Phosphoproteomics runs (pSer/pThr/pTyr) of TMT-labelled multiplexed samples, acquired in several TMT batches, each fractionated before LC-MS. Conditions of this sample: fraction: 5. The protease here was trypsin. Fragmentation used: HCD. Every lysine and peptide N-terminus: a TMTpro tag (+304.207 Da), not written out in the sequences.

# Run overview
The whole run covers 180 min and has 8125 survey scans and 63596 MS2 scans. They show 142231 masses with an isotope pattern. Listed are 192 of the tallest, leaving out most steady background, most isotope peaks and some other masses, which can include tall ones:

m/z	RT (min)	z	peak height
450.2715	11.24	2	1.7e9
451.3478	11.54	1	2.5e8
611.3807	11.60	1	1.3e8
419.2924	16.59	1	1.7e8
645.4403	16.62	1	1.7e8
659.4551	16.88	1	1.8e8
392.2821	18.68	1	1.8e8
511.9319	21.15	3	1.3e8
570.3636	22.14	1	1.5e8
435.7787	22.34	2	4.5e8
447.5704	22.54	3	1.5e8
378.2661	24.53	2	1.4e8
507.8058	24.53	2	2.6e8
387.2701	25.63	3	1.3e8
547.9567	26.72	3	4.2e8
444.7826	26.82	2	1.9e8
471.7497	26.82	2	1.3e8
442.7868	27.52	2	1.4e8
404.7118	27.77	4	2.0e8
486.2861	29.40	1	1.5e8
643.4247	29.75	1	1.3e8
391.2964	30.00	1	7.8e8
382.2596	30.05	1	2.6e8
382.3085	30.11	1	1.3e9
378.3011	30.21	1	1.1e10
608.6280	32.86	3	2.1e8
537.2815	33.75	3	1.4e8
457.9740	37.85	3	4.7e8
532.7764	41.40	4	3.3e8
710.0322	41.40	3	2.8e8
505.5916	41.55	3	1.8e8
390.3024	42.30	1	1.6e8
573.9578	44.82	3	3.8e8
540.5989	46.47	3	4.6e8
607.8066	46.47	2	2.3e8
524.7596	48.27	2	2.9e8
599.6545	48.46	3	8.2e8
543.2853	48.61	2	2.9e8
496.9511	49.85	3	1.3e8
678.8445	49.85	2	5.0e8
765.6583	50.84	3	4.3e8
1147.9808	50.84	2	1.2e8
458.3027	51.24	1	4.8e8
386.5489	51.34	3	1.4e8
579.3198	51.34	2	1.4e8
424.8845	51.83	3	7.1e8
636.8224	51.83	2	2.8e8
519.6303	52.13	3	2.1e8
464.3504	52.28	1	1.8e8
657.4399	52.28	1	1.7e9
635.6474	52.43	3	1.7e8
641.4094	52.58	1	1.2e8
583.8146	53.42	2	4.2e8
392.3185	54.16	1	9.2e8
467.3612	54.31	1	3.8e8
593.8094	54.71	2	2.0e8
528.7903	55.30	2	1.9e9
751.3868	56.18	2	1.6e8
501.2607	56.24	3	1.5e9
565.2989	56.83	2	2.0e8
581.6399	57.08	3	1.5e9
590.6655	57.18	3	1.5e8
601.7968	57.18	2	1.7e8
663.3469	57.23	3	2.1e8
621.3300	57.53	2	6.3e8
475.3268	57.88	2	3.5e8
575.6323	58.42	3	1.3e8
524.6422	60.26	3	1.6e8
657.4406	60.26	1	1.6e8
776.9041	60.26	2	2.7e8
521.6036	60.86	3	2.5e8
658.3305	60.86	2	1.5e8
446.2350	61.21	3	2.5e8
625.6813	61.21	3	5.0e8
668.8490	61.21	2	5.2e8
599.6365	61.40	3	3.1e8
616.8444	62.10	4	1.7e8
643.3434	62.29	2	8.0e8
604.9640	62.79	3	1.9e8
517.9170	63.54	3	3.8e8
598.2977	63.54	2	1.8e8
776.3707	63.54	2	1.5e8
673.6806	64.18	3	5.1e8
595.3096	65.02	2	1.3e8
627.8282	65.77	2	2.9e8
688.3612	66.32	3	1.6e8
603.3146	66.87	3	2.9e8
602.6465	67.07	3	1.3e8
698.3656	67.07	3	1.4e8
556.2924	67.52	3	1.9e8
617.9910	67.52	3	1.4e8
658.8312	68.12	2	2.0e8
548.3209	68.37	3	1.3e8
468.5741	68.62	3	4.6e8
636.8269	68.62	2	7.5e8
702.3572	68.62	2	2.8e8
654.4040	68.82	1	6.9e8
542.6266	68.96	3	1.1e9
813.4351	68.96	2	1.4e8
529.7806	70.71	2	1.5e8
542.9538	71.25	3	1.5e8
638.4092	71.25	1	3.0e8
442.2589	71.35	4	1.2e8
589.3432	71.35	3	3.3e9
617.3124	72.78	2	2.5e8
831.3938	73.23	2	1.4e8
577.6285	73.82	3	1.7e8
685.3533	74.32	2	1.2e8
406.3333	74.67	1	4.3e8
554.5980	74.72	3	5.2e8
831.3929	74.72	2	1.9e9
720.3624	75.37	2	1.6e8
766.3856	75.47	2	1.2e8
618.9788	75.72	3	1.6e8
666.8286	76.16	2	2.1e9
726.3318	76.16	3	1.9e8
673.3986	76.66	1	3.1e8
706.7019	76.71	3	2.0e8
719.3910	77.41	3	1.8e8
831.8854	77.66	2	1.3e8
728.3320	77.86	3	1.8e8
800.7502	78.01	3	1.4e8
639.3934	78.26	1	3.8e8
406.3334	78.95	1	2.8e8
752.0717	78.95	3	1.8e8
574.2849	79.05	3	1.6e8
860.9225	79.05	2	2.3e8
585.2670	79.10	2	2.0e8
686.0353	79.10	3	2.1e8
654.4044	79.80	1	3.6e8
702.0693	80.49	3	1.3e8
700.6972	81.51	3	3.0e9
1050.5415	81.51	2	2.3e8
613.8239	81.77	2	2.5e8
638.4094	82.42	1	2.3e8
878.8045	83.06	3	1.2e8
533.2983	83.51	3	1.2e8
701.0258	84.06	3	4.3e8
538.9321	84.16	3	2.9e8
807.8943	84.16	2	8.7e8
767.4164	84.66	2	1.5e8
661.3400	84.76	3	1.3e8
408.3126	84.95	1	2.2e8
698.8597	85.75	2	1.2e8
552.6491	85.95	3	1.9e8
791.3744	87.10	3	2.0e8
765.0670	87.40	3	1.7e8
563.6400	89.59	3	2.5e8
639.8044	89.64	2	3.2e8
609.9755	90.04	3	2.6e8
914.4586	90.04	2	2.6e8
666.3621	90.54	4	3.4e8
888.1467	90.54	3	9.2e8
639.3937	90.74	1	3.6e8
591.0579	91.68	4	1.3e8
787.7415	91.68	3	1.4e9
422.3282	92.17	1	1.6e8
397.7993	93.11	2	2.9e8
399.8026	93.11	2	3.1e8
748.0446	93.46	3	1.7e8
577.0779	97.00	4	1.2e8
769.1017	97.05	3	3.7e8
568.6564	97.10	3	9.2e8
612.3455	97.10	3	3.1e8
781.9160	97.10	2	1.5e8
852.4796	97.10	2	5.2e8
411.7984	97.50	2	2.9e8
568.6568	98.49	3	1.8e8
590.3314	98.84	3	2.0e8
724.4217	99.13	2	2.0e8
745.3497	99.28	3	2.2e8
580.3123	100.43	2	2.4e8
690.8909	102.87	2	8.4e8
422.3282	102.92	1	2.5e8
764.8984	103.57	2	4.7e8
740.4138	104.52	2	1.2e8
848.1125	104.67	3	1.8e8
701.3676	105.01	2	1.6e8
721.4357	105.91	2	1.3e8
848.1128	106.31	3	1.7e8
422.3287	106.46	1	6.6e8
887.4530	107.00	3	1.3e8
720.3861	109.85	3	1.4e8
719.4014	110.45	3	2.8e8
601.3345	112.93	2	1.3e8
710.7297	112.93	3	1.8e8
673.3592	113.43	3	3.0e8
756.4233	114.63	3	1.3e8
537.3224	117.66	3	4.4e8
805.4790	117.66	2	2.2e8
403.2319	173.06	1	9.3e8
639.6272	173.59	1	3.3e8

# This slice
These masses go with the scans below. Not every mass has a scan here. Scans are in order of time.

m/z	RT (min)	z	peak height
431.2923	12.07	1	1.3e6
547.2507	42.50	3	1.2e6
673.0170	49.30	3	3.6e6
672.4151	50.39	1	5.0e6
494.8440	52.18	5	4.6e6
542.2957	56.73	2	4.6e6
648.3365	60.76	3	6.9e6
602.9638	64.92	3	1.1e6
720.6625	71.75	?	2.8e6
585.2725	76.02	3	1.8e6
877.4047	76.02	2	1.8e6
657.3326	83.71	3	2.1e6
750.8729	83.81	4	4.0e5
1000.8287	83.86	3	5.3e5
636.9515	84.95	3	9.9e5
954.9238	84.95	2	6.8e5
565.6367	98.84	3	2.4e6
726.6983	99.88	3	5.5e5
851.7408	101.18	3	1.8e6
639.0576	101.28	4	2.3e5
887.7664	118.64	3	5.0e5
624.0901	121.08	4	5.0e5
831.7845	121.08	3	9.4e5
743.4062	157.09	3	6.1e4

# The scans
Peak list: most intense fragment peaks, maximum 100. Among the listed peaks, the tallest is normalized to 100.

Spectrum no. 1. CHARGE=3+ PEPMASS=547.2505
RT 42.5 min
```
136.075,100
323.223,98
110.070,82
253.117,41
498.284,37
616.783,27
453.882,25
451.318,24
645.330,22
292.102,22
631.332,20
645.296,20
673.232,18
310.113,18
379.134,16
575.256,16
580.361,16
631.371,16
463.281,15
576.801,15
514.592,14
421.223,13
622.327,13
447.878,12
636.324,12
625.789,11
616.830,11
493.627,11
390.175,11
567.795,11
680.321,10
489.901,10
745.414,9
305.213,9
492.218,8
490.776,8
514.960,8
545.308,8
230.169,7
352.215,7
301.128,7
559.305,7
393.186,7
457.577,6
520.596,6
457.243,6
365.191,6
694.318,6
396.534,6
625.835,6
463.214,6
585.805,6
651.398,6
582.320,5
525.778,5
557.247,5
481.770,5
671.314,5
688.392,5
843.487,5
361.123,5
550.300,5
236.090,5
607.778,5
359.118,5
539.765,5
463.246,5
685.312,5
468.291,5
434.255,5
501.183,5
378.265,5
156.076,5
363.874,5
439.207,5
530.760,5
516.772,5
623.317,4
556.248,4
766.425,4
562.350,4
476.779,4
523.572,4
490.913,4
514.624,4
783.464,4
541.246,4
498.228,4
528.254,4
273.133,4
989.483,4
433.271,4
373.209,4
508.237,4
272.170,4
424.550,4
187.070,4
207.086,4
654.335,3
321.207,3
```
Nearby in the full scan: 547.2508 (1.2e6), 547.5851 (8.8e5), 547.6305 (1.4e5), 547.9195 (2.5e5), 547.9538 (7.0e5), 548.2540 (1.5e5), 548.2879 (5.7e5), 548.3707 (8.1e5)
Peak assignments: nothing assigned
Match: none found

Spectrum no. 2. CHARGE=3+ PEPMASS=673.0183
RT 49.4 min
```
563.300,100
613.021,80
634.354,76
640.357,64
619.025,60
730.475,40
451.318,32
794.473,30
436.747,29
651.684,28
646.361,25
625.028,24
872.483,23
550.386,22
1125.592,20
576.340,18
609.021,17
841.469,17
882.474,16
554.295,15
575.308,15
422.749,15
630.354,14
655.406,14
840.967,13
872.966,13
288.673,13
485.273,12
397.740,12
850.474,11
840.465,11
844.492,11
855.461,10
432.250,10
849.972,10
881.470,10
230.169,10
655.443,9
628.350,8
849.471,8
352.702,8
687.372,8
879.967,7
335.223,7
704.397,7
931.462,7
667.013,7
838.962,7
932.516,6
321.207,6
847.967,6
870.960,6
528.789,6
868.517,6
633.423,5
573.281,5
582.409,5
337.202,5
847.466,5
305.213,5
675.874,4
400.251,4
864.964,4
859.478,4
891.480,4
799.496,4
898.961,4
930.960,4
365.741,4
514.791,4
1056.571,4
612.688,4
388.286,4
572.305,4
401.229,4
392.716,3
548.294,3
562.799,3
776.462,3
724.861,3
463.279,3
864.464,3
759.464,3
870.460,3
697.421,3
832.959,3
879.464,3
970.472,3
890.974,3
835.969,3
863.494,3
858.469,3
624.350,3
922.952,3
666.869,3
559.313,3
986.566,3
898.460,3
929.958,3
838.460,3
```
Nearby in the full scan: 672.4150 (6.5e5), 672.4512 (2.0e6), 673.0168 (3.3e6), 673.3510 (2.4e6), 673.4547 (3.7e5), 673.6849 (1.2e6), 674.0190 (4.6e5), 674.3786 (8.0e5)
Peak assignments: y1 at 451.32, y2 at 550.39, y3 at 697.42, y4 at 794.47, y4++ at 397.74, y7++ at 573.28, b2 at 576.34, b2++ at 288.67, b3 at 704.40, b3++ at 352.70, b4++ at 401.23, b5 at 872.48, b5++ at 436.75, b6++ at 485.27, b7 at 1056.57, b7++ at 528.79, y3-CH4SO at 633.42, y4-CH4SO at 730.48, y4-H2O at 776.46, y4-CH4SO++ at 365.74, y5-H3PO4 at 863.49, y5-H3PO4++ at 432.25, b2-NH3 at 559.31, b3-NH3 at 687.37, b4-NH3++ at 392.72, b5-NH3 at 855.46, b8-H3PO4 at 1125.59, b8-H3PO4++ at 563.30, a5 at 844.49, precursor-H3PO4+++ at 640.36, precursor-CH4SO+++ at 651.68, precursor-H2O+++ at 667.01, whole tag at 305.21
Match: RDQPAPSS(ph)PM(ox)VK 99%

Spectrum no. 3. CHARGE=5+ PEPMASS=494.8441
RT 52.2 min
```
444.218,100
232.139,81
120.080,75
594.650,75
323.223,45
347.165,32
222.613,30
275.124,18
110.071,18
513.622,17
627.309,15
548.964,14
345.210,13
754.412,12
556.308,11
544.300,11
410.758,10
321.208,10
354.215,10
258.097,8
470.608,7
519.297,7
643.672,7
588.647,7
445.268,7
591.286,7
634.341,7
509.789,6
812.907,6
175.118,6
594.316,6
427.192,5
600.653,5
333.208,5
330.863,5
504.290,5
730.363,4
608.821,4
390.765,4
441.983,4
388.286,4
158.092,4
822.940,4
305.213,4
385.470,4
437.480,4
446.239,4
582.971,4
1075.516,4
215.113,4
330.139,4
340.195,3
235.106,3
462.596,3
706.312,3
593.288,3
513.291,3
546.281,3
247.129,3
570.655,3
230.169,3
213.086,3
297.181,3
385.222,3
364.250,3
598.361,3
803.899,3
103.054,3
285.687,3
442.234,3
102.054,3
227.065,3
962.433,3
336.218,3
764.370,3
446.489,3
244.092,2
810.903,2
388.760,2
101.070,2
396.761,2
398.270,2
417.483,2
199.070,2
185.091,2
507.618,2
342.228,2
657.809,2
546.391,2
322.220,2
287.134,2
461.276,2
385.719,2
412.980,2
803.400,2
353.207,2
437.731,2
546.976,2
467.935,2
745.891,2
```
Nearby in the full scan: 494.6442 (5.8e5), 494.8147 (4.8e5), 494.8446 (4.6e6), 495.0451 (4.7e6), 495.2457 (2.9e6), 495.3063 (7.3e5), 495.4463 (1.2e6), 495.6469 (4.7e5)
Peak assignments: y1 at 175.12, y2 at 232.14, y3 at 347.17, y4 at 444.22, y4++ at 222.61, y5 at 591.29, y6 at 706.31, b8+++ at 546.28, b10+++ at 627.31, y1-NH3 at 158.09, y2-NH3 at 215.11, y3-NH3 at 330.14, y4-NH3 at 427.19, int PD-CO at 185.09, int PD at 213.09, int QD at 244.09, int KL at 546.39, immonium Q at 101.07, immonium E at 102.05, immonium H at 110.07, immonium F at 120.08, whole tag at 305.21
Match: HHKLSES(ph)EQDFPDGR 55% / HHKLS(ph)ESEQDFPDGR 35%
Too few site-determining ions to place the modification firmly.

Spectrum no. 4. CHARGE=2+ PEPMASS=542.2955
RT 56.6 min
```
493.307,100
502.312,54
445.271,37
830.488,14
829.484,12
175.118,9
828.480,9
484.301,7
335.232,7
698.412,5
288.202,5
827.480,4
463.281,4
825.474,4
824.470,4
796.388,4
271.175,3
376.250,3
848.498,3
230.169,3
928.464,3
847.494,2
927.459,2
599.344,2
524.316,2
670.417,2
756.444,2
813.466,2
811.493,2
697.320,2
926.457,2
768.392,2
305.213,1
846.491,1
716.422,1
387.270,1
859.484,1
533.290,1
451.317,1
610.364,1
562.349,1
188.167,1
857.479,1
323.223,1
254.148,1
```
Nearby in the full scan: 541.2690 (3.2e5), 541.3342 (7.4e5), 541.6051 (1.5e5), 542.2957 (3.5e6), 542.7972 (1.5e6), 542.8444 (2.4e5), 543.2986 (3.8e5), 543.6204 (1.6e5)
Peak assignments: y1 at 175.12, y2 at 288.20, y3 at 387.27, y5++ at 271.18, b1 at 376.25, b4 at 697.32, b5 at 796.39, y5-NH3 at 524.32, y6-H3PO4 at 610.36, b2-H3PO4 at 445.27, b4-H3PO4 at 599.34, b5-H3PO4 at 698.41, b6-H3PO4 at 811.49, a5 at 768.39, precursor-H3PO4++ at 493.31, precursor-H2O++ at 533.29, int PGV at 254.15, whole tag at 305.21
Match: AS(ph)PGVIR 85%

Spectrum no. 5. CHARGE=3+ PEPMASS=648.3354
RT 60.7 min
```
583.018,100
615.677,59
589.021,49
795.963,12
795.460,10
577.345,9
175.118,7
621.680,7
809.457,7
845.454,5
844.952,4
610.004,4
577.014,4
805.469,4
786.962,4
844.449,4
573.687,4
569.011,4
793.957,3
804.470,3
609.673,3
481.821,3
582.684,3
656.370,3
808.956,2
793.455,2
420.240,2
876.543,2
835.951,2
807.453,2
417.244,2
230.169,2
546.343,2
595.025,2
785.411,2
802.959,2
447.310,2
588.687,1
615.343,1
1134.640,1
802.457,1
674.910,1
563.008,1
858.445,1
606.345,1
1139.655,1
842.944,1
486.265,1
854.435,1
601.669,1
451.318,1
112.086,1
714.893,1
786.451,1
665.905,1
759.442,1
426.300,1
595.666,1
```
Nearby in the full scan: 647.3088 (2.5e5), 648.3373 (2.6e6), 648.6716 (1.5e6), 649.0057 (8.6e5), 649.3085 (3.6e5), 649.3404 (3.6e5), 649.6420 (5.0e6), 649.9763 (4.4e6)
Peak assignments: y1 at 175.12, y3 at 417.24, b2++ at 447.31, y4-H3PO4 at 486.27, y6-H3PO4 at 656.37, y7-H3PO4 at 785.41, b3-H3PO4++ at 481.82, b4-H3PO4++ at 546.34, b5-NH3++ at 615.34, b7-H3PO4++ at 714.89, b9-H3PO4++ at 835.95, precursor-H3PO4+++ at 615.68, immonium R-NH3 at 112.09
Match: KRS(ph)EGLS(ph)LER 90%

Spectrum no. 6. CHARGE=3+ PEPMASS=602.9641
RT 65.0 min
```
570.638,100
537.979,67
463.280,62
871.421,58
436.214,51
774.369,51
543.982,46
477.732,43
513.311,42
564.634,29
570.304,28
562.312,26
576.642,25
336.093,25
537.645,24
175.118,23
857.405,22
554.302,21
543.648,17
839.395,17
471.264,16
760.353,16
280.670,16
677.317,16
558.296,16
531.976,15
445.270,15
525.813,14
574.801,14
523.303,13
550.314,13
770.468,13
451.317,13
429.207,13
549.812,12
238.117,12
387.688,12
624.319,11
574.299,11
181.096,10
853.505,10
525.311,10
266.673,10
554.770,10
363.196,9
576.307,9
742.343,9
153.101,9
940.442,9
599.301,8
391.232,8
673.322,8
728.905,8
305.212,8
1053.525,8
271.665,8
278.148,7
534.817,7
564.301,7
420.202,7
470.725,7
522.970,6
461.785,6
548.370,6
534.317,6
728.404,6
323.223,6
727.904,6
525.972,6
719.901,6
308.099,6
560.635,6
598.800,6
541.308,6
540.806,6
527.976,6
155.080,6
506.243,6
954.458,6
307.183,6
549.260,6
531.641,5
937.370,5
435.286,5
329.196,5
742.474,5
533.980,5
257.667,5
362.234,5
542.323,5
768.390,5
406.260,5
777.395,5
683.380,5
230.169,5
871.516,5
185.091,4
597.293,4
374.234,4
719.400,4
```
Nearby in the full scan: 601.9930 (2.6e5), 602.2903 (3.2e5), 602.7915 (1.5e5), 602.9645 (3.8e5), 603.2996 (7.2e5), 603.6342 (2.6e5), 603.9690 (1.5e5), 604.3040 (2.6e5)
Peak assignments: y1 at 175.12, y4 at 513.31, y9++ at 574.30, b1 at 406.26, y6-H3PO4 at 683.38, y9-H3PO4++ at 525.31, b3-H3PO4 at 562.31, b8-H3PO4++ at 598.80, precursor-H3PO4+++ at 570.30, whole tag at 305.21, y9++ M+1 at 574.80, b8-H3PO4++ M+1 at 599.30
Match: TSS(ph)PLRTS(ph)PQLR 70% / TS(ph)SPLRTS(ph)PQLR 10% / TSS(ph)PLRT(ph)SPQLR 5%
Too few site-determining ions to place the modification firmly.

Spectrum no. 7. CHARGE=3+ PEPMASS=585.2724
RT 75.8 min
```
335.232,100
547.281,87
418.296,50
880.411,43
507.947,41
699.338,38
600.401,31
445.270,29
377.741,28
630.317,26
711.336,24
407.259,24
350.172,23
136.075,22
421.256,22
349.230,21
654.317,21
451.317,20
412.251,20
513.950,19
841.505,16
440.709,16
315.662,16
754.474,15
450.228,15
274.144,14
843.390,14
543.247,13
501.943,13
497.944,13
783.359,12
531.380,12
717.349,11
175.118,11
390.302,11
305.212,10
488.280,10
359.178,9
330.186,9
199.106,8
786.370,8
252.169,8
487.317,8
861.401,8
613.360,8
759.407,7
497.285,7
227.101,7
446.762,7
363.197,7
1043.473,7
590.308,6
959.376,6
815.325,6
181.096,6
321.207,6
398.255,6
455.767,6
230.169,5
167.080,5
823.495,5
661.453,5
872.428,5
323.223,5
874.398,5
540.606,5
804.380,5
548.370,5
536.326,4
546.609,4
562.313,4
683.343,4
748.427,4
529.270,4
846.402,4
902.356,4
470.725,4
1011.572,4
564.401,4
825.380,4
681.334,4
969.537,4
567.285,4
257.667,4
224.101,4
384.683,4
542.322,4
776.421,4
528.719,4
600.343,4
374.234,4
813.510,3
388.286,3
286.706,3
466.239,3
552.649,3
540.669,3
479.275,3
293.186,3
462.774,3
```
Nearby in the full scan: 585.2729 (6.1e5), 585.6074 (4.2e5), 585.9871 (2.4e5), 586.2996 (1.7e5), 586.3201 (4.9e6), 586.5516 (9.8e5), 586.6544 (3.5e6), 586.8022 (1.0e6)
Peak assignments: y1 at 175.12, y3 at 363.20, y4 at 450.23, y5 at 547.28, y5++ at 274.14, y7 at 815.33, y8 at 902.36, y9 at 959.38, y10++ at 528.72, b1 at 418.30, b2 at 531.38, y5-H2O at 529.27, y6-H3PO4 at 630.32, y6-H3PO4++ at 315.66, y7-H3PO4 at 717.35, y7-H3PO4++ at 359.18, y8-H3PO4 at 804.38, y9-H3PO4 at 861.40, b3-H3PO4 at 600.40, b5-H3PO4 at 754.47, b6-H3PO4 at 841.51, a1 at 390.30, whole tag at 305.21
Match: IIS(ph)PGSST(ph)PSSTR 99%

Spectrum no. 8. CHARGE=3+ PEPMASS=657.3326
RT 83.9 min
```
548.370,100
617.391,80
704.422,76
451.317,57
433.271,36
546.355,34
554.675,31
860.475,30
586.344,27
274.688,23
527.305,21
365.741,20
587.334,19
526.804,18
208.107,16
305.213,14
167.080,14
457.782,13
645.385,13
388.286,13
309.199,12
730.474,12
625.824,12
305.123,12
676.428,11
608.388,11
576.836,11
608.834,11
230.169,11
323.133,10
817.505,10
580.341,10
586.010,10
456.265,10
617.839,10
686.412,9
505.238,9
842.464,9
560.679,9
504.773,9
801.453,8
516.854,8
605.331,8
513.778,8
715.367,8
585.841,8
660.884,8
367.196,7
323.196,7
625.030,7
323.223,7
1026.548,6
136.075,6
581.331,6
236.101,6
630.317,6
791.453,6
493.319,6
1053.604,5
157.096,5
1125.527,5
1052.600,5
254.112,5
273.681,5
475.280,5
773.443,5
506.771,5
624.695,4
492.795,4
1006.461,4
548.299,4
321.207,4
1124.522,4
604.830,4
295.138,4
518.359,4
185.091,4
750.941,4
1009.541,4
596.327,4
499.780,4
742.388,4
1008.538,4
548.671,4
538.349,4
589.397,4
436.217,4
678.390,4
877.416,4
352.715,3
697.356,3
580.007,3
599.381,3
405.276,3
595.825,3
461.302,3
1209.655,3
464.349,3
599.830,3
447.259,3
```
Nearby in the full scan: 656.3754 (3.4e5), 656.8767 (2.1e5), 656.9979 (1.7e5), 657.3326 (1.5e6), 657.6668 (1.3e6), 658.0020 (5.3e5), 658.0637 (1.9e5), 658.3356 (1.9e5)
Peak assignments: y1 at 451.32, y2 at 548.37, y2++ at 274.69, y3 at 715.37, y6++ at 506.77, b1 at 433.27, b2 at 546.36, b3 at 617.39, b4 at 704.42, b5 at 791.45, y3-H2O at 697.36, y3-H3PO4++ at 309.20, y4-H3PO4 at 730.47, y4-H3PO4++ at 365.74, y5-H3PO4 at 817.51, y6-H3PO4++ at 457.78, b3-H2O at 599.38, b4-H2O at 686.41, b5-H2O at 773.44, b6-H3PO4 at 860.48, b8-H2O at 1124.52, a1 at 405.28, a2 at 518.36, a3 at 589.40, a4 at 676.43, int PS-CO at 157.10, int PS-H2O at 167.08, int PS at 185.09, whole tag at 305.21, b8-H2O M+1 at 1125.53
Match: QIASSS(ph)PSLS(ph)PK 95%

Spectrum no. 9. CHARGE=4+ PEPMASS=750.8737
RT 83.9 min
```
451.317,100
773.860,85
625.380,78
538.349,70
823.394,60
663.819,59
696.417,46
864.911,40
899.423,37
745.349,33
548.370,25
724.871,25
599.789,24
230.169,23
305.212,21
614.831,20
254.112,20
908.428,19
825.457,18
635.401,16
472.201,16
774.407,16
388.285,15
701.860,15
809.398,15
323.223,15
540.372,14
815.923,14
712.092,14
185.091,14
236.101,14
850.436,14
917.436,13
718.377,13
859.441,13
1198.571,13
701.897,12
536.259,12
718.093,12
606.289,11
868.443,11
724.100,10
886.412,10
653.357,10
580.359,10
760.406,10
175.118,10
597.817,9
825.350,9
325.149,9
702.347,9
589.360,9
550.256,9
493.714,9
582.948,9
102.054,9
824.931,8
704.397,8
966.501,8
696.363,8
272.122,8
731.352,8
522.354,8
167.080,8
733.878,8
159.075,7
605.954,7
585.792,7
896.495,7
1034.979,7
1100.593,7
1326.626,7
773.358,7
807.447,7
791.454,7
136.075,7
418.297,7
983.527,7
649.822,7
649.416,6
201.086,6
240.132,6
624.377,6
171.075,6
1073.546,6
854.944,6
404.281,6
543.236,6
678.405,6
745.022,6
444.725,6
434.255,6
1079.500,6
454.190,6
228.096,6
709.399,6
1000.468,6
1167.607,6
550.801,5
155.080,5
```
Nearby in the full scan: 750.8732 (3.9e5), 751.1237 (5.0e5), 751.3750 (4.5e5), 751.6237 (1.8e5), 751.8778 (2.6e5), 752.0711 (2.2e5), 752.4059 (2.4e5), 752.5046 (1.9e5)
Peak assignments: y1 at 451.32, y2 at 538.35, y3 at 625.38, y4 at 696.42, y5 at 825.46, y6 at 896.50, y7 at 983.53, y9 at 1167.61, b3 at 704.40, b5++ at 493.71, b6++ at 550.26, b7 at 1198.57, b7++ at 599.79, b8 at 1326.63, b8++ at 663.82, b9++ at 745.35, b10++ at 773.86, b11++ at 823.39, b13++ at 917.44, y4-H2O at 678.41, y5-H2O at 807.45, y7-NH3 at 966.50, b5-H3PO4++ at 444.73, b7-H3PO4 at 1100.59, b7-H3PO4++ at 550.80, b8-H3PO4++ at 614.83, b9-H3PO4++ at 696.36, b10-H3PO4++ at 724.87, b11-H3PO4++ at 774.41, b12-H3PO4++ at 824.93, b12-H2O++ at 864.91, b13-H3PO4++ at 868.44, b13-H2O++ at 908.43, b15-H2O++ at 1000.47, b17-H2O++ at 1079.50, int SA at 159.08, int SP-H2O at 167.08, int SP at 185.09, int AE at 201.09, int SPS-H2O at 254.11, int SPS at 272.12, int PSSAE at 472.20, int PSSAEA at 543.24, immonium E at 102.05, immonium Y at 136.08, whole tag at 305.21
Match: RQDS(ph)DLVQYGVTSPSSAEASSK 95%

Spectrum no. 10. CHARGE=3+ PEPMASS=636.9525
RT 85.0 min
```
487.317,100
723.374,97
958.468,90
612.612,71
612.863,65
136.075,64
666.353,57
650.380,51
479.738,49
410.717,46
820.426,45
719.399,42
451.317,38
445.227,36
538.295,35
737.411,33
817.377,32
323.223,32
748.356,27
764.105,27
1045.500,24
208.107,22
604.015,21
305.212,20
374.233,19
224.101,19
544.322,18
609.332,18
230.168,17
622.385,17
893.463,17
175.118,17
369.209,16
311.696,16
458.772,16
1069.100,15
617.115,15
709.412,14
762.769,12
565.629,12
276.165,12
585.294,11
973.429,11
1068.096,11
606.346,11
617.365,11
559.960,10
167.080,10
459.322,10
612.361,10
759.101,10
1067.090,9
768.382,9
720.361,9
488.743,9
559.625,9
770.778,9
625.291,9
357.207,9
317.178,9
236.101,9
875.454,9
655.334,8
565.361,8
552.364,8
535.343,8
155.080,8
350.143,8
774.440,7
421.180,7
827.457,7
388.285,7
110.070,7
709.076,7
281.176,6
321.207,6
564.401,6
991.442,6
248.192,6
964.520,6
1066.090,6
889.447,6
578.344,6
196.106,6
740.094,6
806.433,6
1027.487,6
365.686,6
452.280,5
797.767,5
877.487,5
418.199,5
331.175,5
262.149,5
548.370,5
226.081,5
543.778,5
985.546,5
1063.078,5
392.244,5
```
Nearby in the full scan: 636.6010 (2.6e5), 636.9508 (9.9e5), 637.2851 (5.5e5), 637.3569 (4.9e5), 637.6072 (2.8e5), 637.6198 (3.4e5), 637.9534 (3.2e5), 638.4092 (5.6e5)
Peak assignments: y1 at 175.12, y2 at 276.17, y4 at 538.30, y5 at 609.33, y6 at 666.35, y7 at 723.37, y8 at 820.43, y8++ at 410.72, b2 at 585.29, b3 at 748.36, y9-H3PO4 at 889.45, y9-H3PO4++ at 445.23, y10-H3PO4++ at 488.74, b2-H3PO4 at 487.32, b3-H3PO4 at 650.38, b4-H3PO4 at 737.41, b4-H2O at 817.38, b6-H3PO4 at 991.44, a3 at 720.36, immonium Y at 136.08, whole tag at 305.21
Match: S(ph)LYSSS(ph)PGGAYVTR 95%

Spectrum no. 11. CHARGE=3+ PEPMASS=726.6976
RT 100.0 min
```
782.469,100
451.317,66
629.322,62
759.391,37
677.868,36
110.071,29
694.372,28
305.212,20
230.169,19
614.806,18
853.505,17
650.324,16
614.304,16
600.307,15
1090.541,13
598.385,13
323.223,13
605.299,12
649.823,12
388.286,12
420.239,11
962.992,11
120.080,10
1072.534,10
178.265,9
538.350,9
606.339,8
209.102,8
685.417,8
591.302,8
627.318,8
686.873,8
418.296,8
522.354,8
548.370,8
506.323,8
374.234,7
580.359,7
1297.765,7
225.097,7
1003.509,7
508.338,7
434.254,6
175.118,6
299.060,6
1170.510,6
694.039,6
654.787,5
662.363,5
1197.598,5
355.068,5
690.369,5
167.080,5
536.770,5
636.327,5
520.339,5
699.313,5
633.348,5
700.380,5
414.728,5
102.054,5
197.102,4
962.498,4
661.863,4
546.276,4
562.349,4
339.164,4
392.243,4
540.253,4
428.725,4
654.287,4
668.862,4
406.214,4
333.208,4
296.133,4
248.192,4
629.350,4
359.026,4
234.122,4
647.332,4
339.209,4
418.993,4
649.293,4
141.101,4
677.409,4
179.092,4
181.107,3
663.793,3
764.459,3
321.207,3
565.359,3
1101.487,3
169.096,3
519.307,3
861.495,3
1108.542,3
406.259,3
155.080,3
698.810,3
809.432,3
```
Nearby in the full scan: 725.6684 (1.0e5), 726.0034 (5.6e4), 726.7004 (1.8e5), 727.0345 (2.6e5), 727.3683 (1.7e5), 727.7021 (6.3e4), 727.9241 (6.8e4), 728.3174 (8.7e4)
Peak assignments: y1 at 451.32, y2 at 598.39, y3 at 685.42, y4 at 782.47, y5 at 853.51, b1 at 420.24, b2 at 519.31, b3 at 633.35, b4 at 690.37, b7 at 1101.49, b10++ at 698.81, y4-H2O at 764.46, b5-H3PO4 at 759.39, b7-H3PO4 at 1003.51, b8-H3PO4 at 1090.54, b8-H2O at 1170.51, b9-H3PO4++ at 614.30, b9-H2O++ at 654.29, b10-H3PO4++ at 649.82, a1 at 392.24, precursor-H3PO4+++ at 694.04, int SHA at 296.13, int PFSHA at 540.25, immonium H at 110.07, immonium F at 120.08, whole tag at 305.21, b9-H3PO4++ M+1 at 614.81, b10-H3PO4++ M+1 at 650.32, b9-H2O++ M+1 at 654.79, b10++ M+1 at 699.31
Match: DVNGS(ph)PFSHAPSFK 99%

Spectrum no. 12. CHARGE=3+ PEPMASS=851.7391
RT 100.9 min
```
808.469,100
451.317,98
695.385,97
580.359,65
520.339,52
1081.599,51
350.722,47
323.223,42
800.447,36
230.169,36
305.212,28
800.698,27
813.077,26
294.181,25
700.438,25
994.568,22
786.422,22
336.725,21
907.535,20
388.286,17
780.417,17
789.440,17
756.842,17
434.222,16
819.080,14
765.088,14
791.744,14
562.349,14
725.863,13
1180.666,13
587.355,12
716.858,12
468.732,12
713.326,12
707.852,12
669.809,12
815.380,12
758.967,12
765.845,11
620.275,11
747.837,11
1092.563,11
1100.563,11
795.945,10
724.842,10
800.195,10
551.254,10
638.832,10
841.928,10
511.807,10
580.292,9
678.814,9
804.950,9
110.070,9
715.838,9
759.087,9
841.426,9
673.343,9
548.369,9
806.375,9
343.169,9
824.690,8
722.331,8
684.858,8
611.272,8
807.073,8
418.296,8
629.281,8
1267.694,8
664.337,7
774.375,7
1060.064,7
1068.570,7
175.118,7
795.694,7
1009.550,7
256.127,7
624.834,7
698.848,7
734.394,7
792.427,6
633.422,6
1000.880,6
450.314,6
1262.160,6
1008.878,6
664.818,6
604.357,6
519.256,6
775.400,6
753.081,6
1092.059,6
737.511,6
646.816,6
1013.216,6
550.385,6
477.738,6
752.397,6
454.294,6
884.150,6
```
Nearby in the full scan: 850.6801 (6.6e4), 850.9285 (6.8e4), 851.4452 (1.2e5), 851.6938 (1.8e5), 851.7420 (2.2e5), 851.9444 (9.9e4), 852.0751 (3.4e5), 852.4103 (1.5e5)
Peak assignments: y1 at 451.32, y2 at 580.36, y3 at 695.39, y4 at 808.47, y5 at 907.54, y6 at 994.57, y7 at 1081.60, y8 at 1180.67, y9 at 1267.69, b3++ at 343.17, y2-H2O at 562.35, b3-H3PO4 at 587.36, b3-H3PO4++ at 294.18, b4-H3PO4 at 700.44, b4-H3PO4++ at 350.72, b5-H3PO4++ at 434.22, b6-H3PO4++ at 477.74, b7-H3PO4++ at 551.25, precursor-H3PO4+++ at 819.08, whole tag at 305.21
Match: RGS(ph)IS(ph)SM(ox)SSVSSVLDEK 95% / RGS(ph)ISS(ph)M(ox)SSVSSVLDEK 5%
Too few site-determining ions to place the modification firmly.

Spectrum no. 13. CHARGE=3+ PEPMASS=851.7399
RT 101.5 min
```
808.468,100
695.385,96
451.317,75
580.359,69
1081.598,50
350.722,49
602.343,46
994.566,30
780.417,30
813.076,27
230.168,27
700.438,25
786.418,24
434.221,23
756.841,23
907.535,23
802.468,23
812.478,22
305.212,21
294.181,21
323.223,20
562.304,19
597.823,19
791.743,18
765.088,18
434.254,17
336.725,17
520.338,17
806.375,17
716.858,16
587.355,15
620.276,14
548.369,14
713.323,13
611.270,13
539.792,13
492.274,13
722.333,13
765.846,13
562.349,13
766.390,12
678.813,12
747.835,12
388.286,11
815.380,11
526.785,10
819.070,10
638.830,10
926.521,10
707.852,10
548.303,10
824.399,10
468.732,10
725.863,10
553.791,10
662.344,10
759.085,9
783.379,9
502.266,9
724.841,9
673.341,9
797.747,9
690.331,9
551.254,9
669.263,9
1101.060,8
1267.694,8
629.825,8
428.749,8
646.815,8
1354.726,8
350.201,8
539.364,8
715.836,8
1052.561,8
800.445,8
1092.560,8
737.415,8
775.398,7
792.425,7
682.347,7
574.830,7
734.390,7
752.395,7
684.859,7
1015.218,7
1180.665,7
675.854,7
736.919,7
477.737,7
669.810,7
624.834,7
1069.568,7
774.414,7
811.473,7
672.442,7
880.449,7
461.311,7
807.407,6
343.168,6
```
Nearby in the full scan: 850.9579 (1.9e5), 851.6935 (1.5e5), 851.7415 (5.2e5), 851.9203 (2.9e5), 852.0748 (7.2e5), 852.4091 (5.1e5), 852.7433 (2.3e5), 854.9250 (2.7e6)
Same precursor as scan 12. Recurring here: scan 12's y2, y3, y4, y5, y6, y7, y8 and y9.
Peak assignments: y1 at 451.32, y2 at 580.36, y3 at 695.39, y4 at 808.47, y5 at 907.54, y6 at 994.57, y7 at 1081.60, y8 at 1180.67, y9 at 1267.69, y10 at 1354.73, b1 at 461.31, b3++ at 343.17, y2-H2O at 562.35, b3-H3PO4 at 587.36, b3-H3PO4++ at 294.18, b4-H3PO4 at 700.44, b4-H3PO4++ at 350.72, b5-H3PO4++ at 434.22, b6-H3PO4++ at 477.74, b7-H3PO4++ at 551.25, whole tag at 305.21
Match: RGS(ph)IS(ph)SM(ox)SSVSSVLDEK 95% / RGS(ph)ISS(ph)M(ox)SSVSSVLDEK 5%
Too few site-determining ions to place the modification firmly.

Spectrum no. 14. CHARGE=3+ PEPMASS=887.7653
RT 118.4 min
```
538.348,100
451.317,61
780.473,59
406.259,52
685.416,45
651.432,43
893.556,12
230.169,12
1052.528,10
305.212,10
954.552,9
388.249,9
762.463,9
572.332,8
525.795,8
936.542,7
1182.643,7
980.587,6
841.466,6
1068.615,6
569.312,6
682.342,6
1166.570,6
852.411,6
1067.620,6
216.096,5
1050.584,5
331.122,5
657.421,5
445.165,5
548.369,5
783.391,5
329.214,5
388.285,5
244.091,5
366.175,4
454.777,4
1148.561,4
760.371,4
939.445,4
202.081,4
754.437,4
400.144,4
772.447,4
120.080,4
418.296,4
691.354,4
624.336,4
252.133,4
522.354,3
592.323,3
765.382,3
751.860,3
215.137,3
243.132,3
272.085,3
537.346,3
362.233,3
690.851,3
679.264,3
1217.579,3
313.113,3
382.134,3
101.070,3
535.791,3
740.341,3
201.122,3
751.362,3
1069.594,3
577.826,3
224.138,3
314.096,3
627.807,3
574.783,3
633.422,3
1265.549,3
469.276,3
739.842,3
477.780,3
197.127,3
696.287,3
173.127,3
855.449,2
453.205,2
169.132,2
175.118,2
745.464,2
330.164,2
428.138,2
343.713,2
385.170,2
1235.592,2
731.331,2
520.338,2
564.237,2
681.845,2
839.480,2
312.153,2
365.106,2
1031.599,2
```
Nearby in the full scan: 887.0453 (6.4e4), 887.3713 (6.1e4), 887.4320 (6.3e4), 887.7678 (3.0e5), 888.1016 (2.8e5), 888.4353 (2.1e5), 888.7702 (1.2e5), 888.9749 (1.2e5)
Peak assignments: y1 at 451.32, y2 at 538.35, y3 at 651.43, y4 at 780.47, y5 at 893.56, y6 at 980.59, y7 at 1067.62, y8 at 1182.64, b1 at 406.26, b4 at 783.39, y2-H2O at 520.34, y3-H2O at 633.42, y4-H2O at 762.46, y7-NH3 at 1050.58, y7-NH3++ at 525.80, y10-NH3++ at 690.85, b3-H3PO4 at 572.33, b4-H3PO4 at 685.42, b4-H2O at 765.38, b5-H3PO4 at 772.45, b5-H2O at 852.41, b6-H3PO4 at 939.45, b7-H3PO4 at 1052.53, b8-H3PO4 at 1166.57, int LS-CO at 173.13, int LS at 201.12, int NS at 202.08, int IE-CO at 215.14, int SQ at 216.10, int IE at 243.13, int QD at 244.09, int SIE-H2O at 312.15, int SQD-H2O at 313.11, int SIE at 330.16, int SQD at 331.12, int NSQD at 445.17, immonium Q at 101.07, whole tag at 305.21, y10-NH3++ M+1 at 691.35, y7 M+1 at 1068.62
Match: TPS(ph)LSS(ph)LNSQDSSIEISK 80% / TPS(ph)LS(ph)SLNSQDSSIEISK 10%
Too few site-determining ions to place the modification firmly.

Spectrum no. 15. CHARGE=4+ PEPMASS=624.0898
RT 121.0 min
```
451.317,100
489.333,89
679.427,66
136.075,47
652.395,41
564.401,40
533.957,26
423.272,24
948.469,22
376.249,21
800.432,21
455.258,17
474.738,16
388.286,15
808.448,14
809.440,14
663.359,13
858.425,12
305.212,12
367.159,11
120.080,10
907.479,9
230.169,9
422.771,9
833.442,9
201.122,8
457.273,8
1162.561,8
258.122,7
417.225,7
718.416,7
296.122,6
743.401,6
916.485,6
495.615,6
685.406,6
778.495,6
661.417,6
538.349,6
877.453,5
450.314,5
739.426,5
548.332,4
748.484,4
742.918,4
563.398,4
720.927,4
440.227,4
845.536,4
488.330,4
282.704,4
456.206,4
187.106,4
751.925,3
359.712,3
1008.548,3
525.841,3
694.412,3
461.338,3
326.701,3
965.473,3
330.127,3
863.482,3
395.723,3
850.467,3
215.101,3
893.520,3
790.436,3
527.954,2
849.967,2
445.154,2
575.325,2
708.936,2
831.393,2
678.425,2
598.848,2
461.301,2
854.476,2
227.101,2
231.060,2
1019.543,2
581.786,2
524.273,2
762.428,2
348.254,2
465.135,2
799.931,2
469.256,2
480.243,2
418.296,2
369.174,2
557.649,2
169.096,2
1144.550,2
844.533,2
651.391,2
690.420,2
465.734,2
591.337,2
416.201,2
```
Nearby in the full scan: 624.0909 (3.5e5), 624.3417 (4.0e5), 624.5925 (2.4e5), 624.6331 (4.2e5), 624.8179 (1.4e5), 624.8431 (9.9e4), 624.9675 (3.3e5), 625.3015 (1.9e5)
Peak assignments: y1 at 451.32, y2 at 564.40, y2++ at 282.70, y3 at 679.43, y4 at 778.50, y5 at 893.52, y6 at 1008.55, y7++ at 720.93, b1 at 376.25, b2 at 489.33, b3 at 652.40, b4 at 739.43, b7++ at 743.40, b9++ at 858.43, b11++ at 965.47, y3-H2O at 661.42, b5-H3PO4 at 808.45, b7-H3PO4++ at 694.41, b8-H3PO4++ at 751.93, b9-H3PO4++ at 809.44, b11-H3PO4++ at 916.49, a1 at 348.25, a2 at 461.34, int DV-CO at 187.11, int DV at 215.10, int DD at 231.06, int DDV at 330.13, int DDVD at 445.15, int KD at 548.33, int KDD at 663.36, int KDDV at 762.43, immonium F at 120.08, immonium Y at 136.08, whole tag at 305.21
Match: AIYSS(ph)FKDDVDLK 95%

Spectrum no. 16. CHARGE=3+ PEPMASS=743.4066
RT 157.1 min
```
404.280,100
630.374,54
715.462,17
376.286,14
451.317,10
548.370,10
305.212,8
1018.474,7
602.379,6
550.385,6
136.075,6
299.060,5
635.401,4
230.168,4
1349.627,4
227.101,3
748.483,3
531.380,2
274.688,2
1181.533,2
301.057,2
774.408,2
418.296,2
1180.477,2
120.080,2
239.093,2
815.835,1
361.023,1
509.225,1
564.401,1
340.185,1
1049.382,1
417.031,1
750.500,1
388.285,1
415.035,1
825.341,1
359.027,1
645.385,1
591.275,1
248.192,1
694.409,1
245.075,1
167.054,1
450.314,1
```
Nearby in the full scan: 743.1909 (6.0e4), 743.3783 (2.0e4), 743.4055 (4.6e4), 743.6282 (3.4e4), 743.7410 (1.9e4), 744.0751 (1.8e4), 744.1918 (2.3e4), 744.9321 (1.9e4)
Peak assignments: y1 at 451.32, y2 at 548.37, y2++ at 274.69, y3 at 635.40, y4 at 748.48, b1 at 418.30, b2 at 531.38, b3 at 774.41, b5 at 1018.47, b6 at 1181.53, b8-H2O at 1349.63, immonium Y at 136.08, whole tag at 305.21
Match: LIY(ph)EDYVSILSPK 99%

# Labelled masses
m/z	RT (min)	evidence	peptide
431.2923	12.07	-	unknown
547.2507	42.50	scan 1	unknown
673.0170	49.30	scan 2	RDQPAPSS(ph)PM(ox)VK
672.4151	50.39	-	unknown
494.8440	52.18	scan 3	HHKLSES(ph)EQDFPDGR (site uncertain)
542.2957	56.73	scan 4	AS(ph)PGVIR
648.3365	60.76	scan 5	KRS(ph)EGLS(ph)LER
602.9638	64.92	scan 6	TSS(ph)PLRTS(ph)PQLR (site uncertain)
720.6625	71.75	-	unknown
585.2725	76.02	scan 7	IIS(ph)PGSST(ph)PSSTR
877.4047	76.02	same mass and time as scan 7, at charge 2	IIS(ph)PGSST(ph)PSSTR
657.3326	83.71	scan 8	QIASSS(ph)PSLS(ph)PK
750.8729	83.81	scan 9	RQDS(ph)DLVQYGVTSPSSAEASSK
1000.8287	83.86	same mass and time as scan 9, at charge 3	RQDS(ph)DLVQYGVTSPSSAEASSK
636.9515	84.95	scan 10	S(ph)LYSSS(ph)PGGAYVTR
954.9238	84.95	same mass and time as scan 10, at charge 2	S(ph)LYSSS(ph)PGGAYVTR
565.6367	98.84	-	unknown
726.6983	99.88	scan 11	DVNGS(ph)PFSHAPSFK
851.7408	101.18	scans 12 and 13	RGS(ph)IS(ph)SM(ox)SSVSSVLDEK (site uncertain)
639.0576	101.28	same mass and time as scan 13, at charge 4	RGS(ph)IS(ph)SM(ox)SSVSSVLDEK (site uncertain)
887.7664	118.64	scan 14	TPS(ph)LSS(ph)LNSQDSSIEISK (site uncertain)
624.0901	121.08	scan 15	AIYSS(ph)FKDDVDLK
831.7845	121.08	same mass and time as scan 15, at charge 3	AIYSS(ph)FKDDVDLK
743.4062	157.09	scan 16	LIY(ph)EDYVSILSPK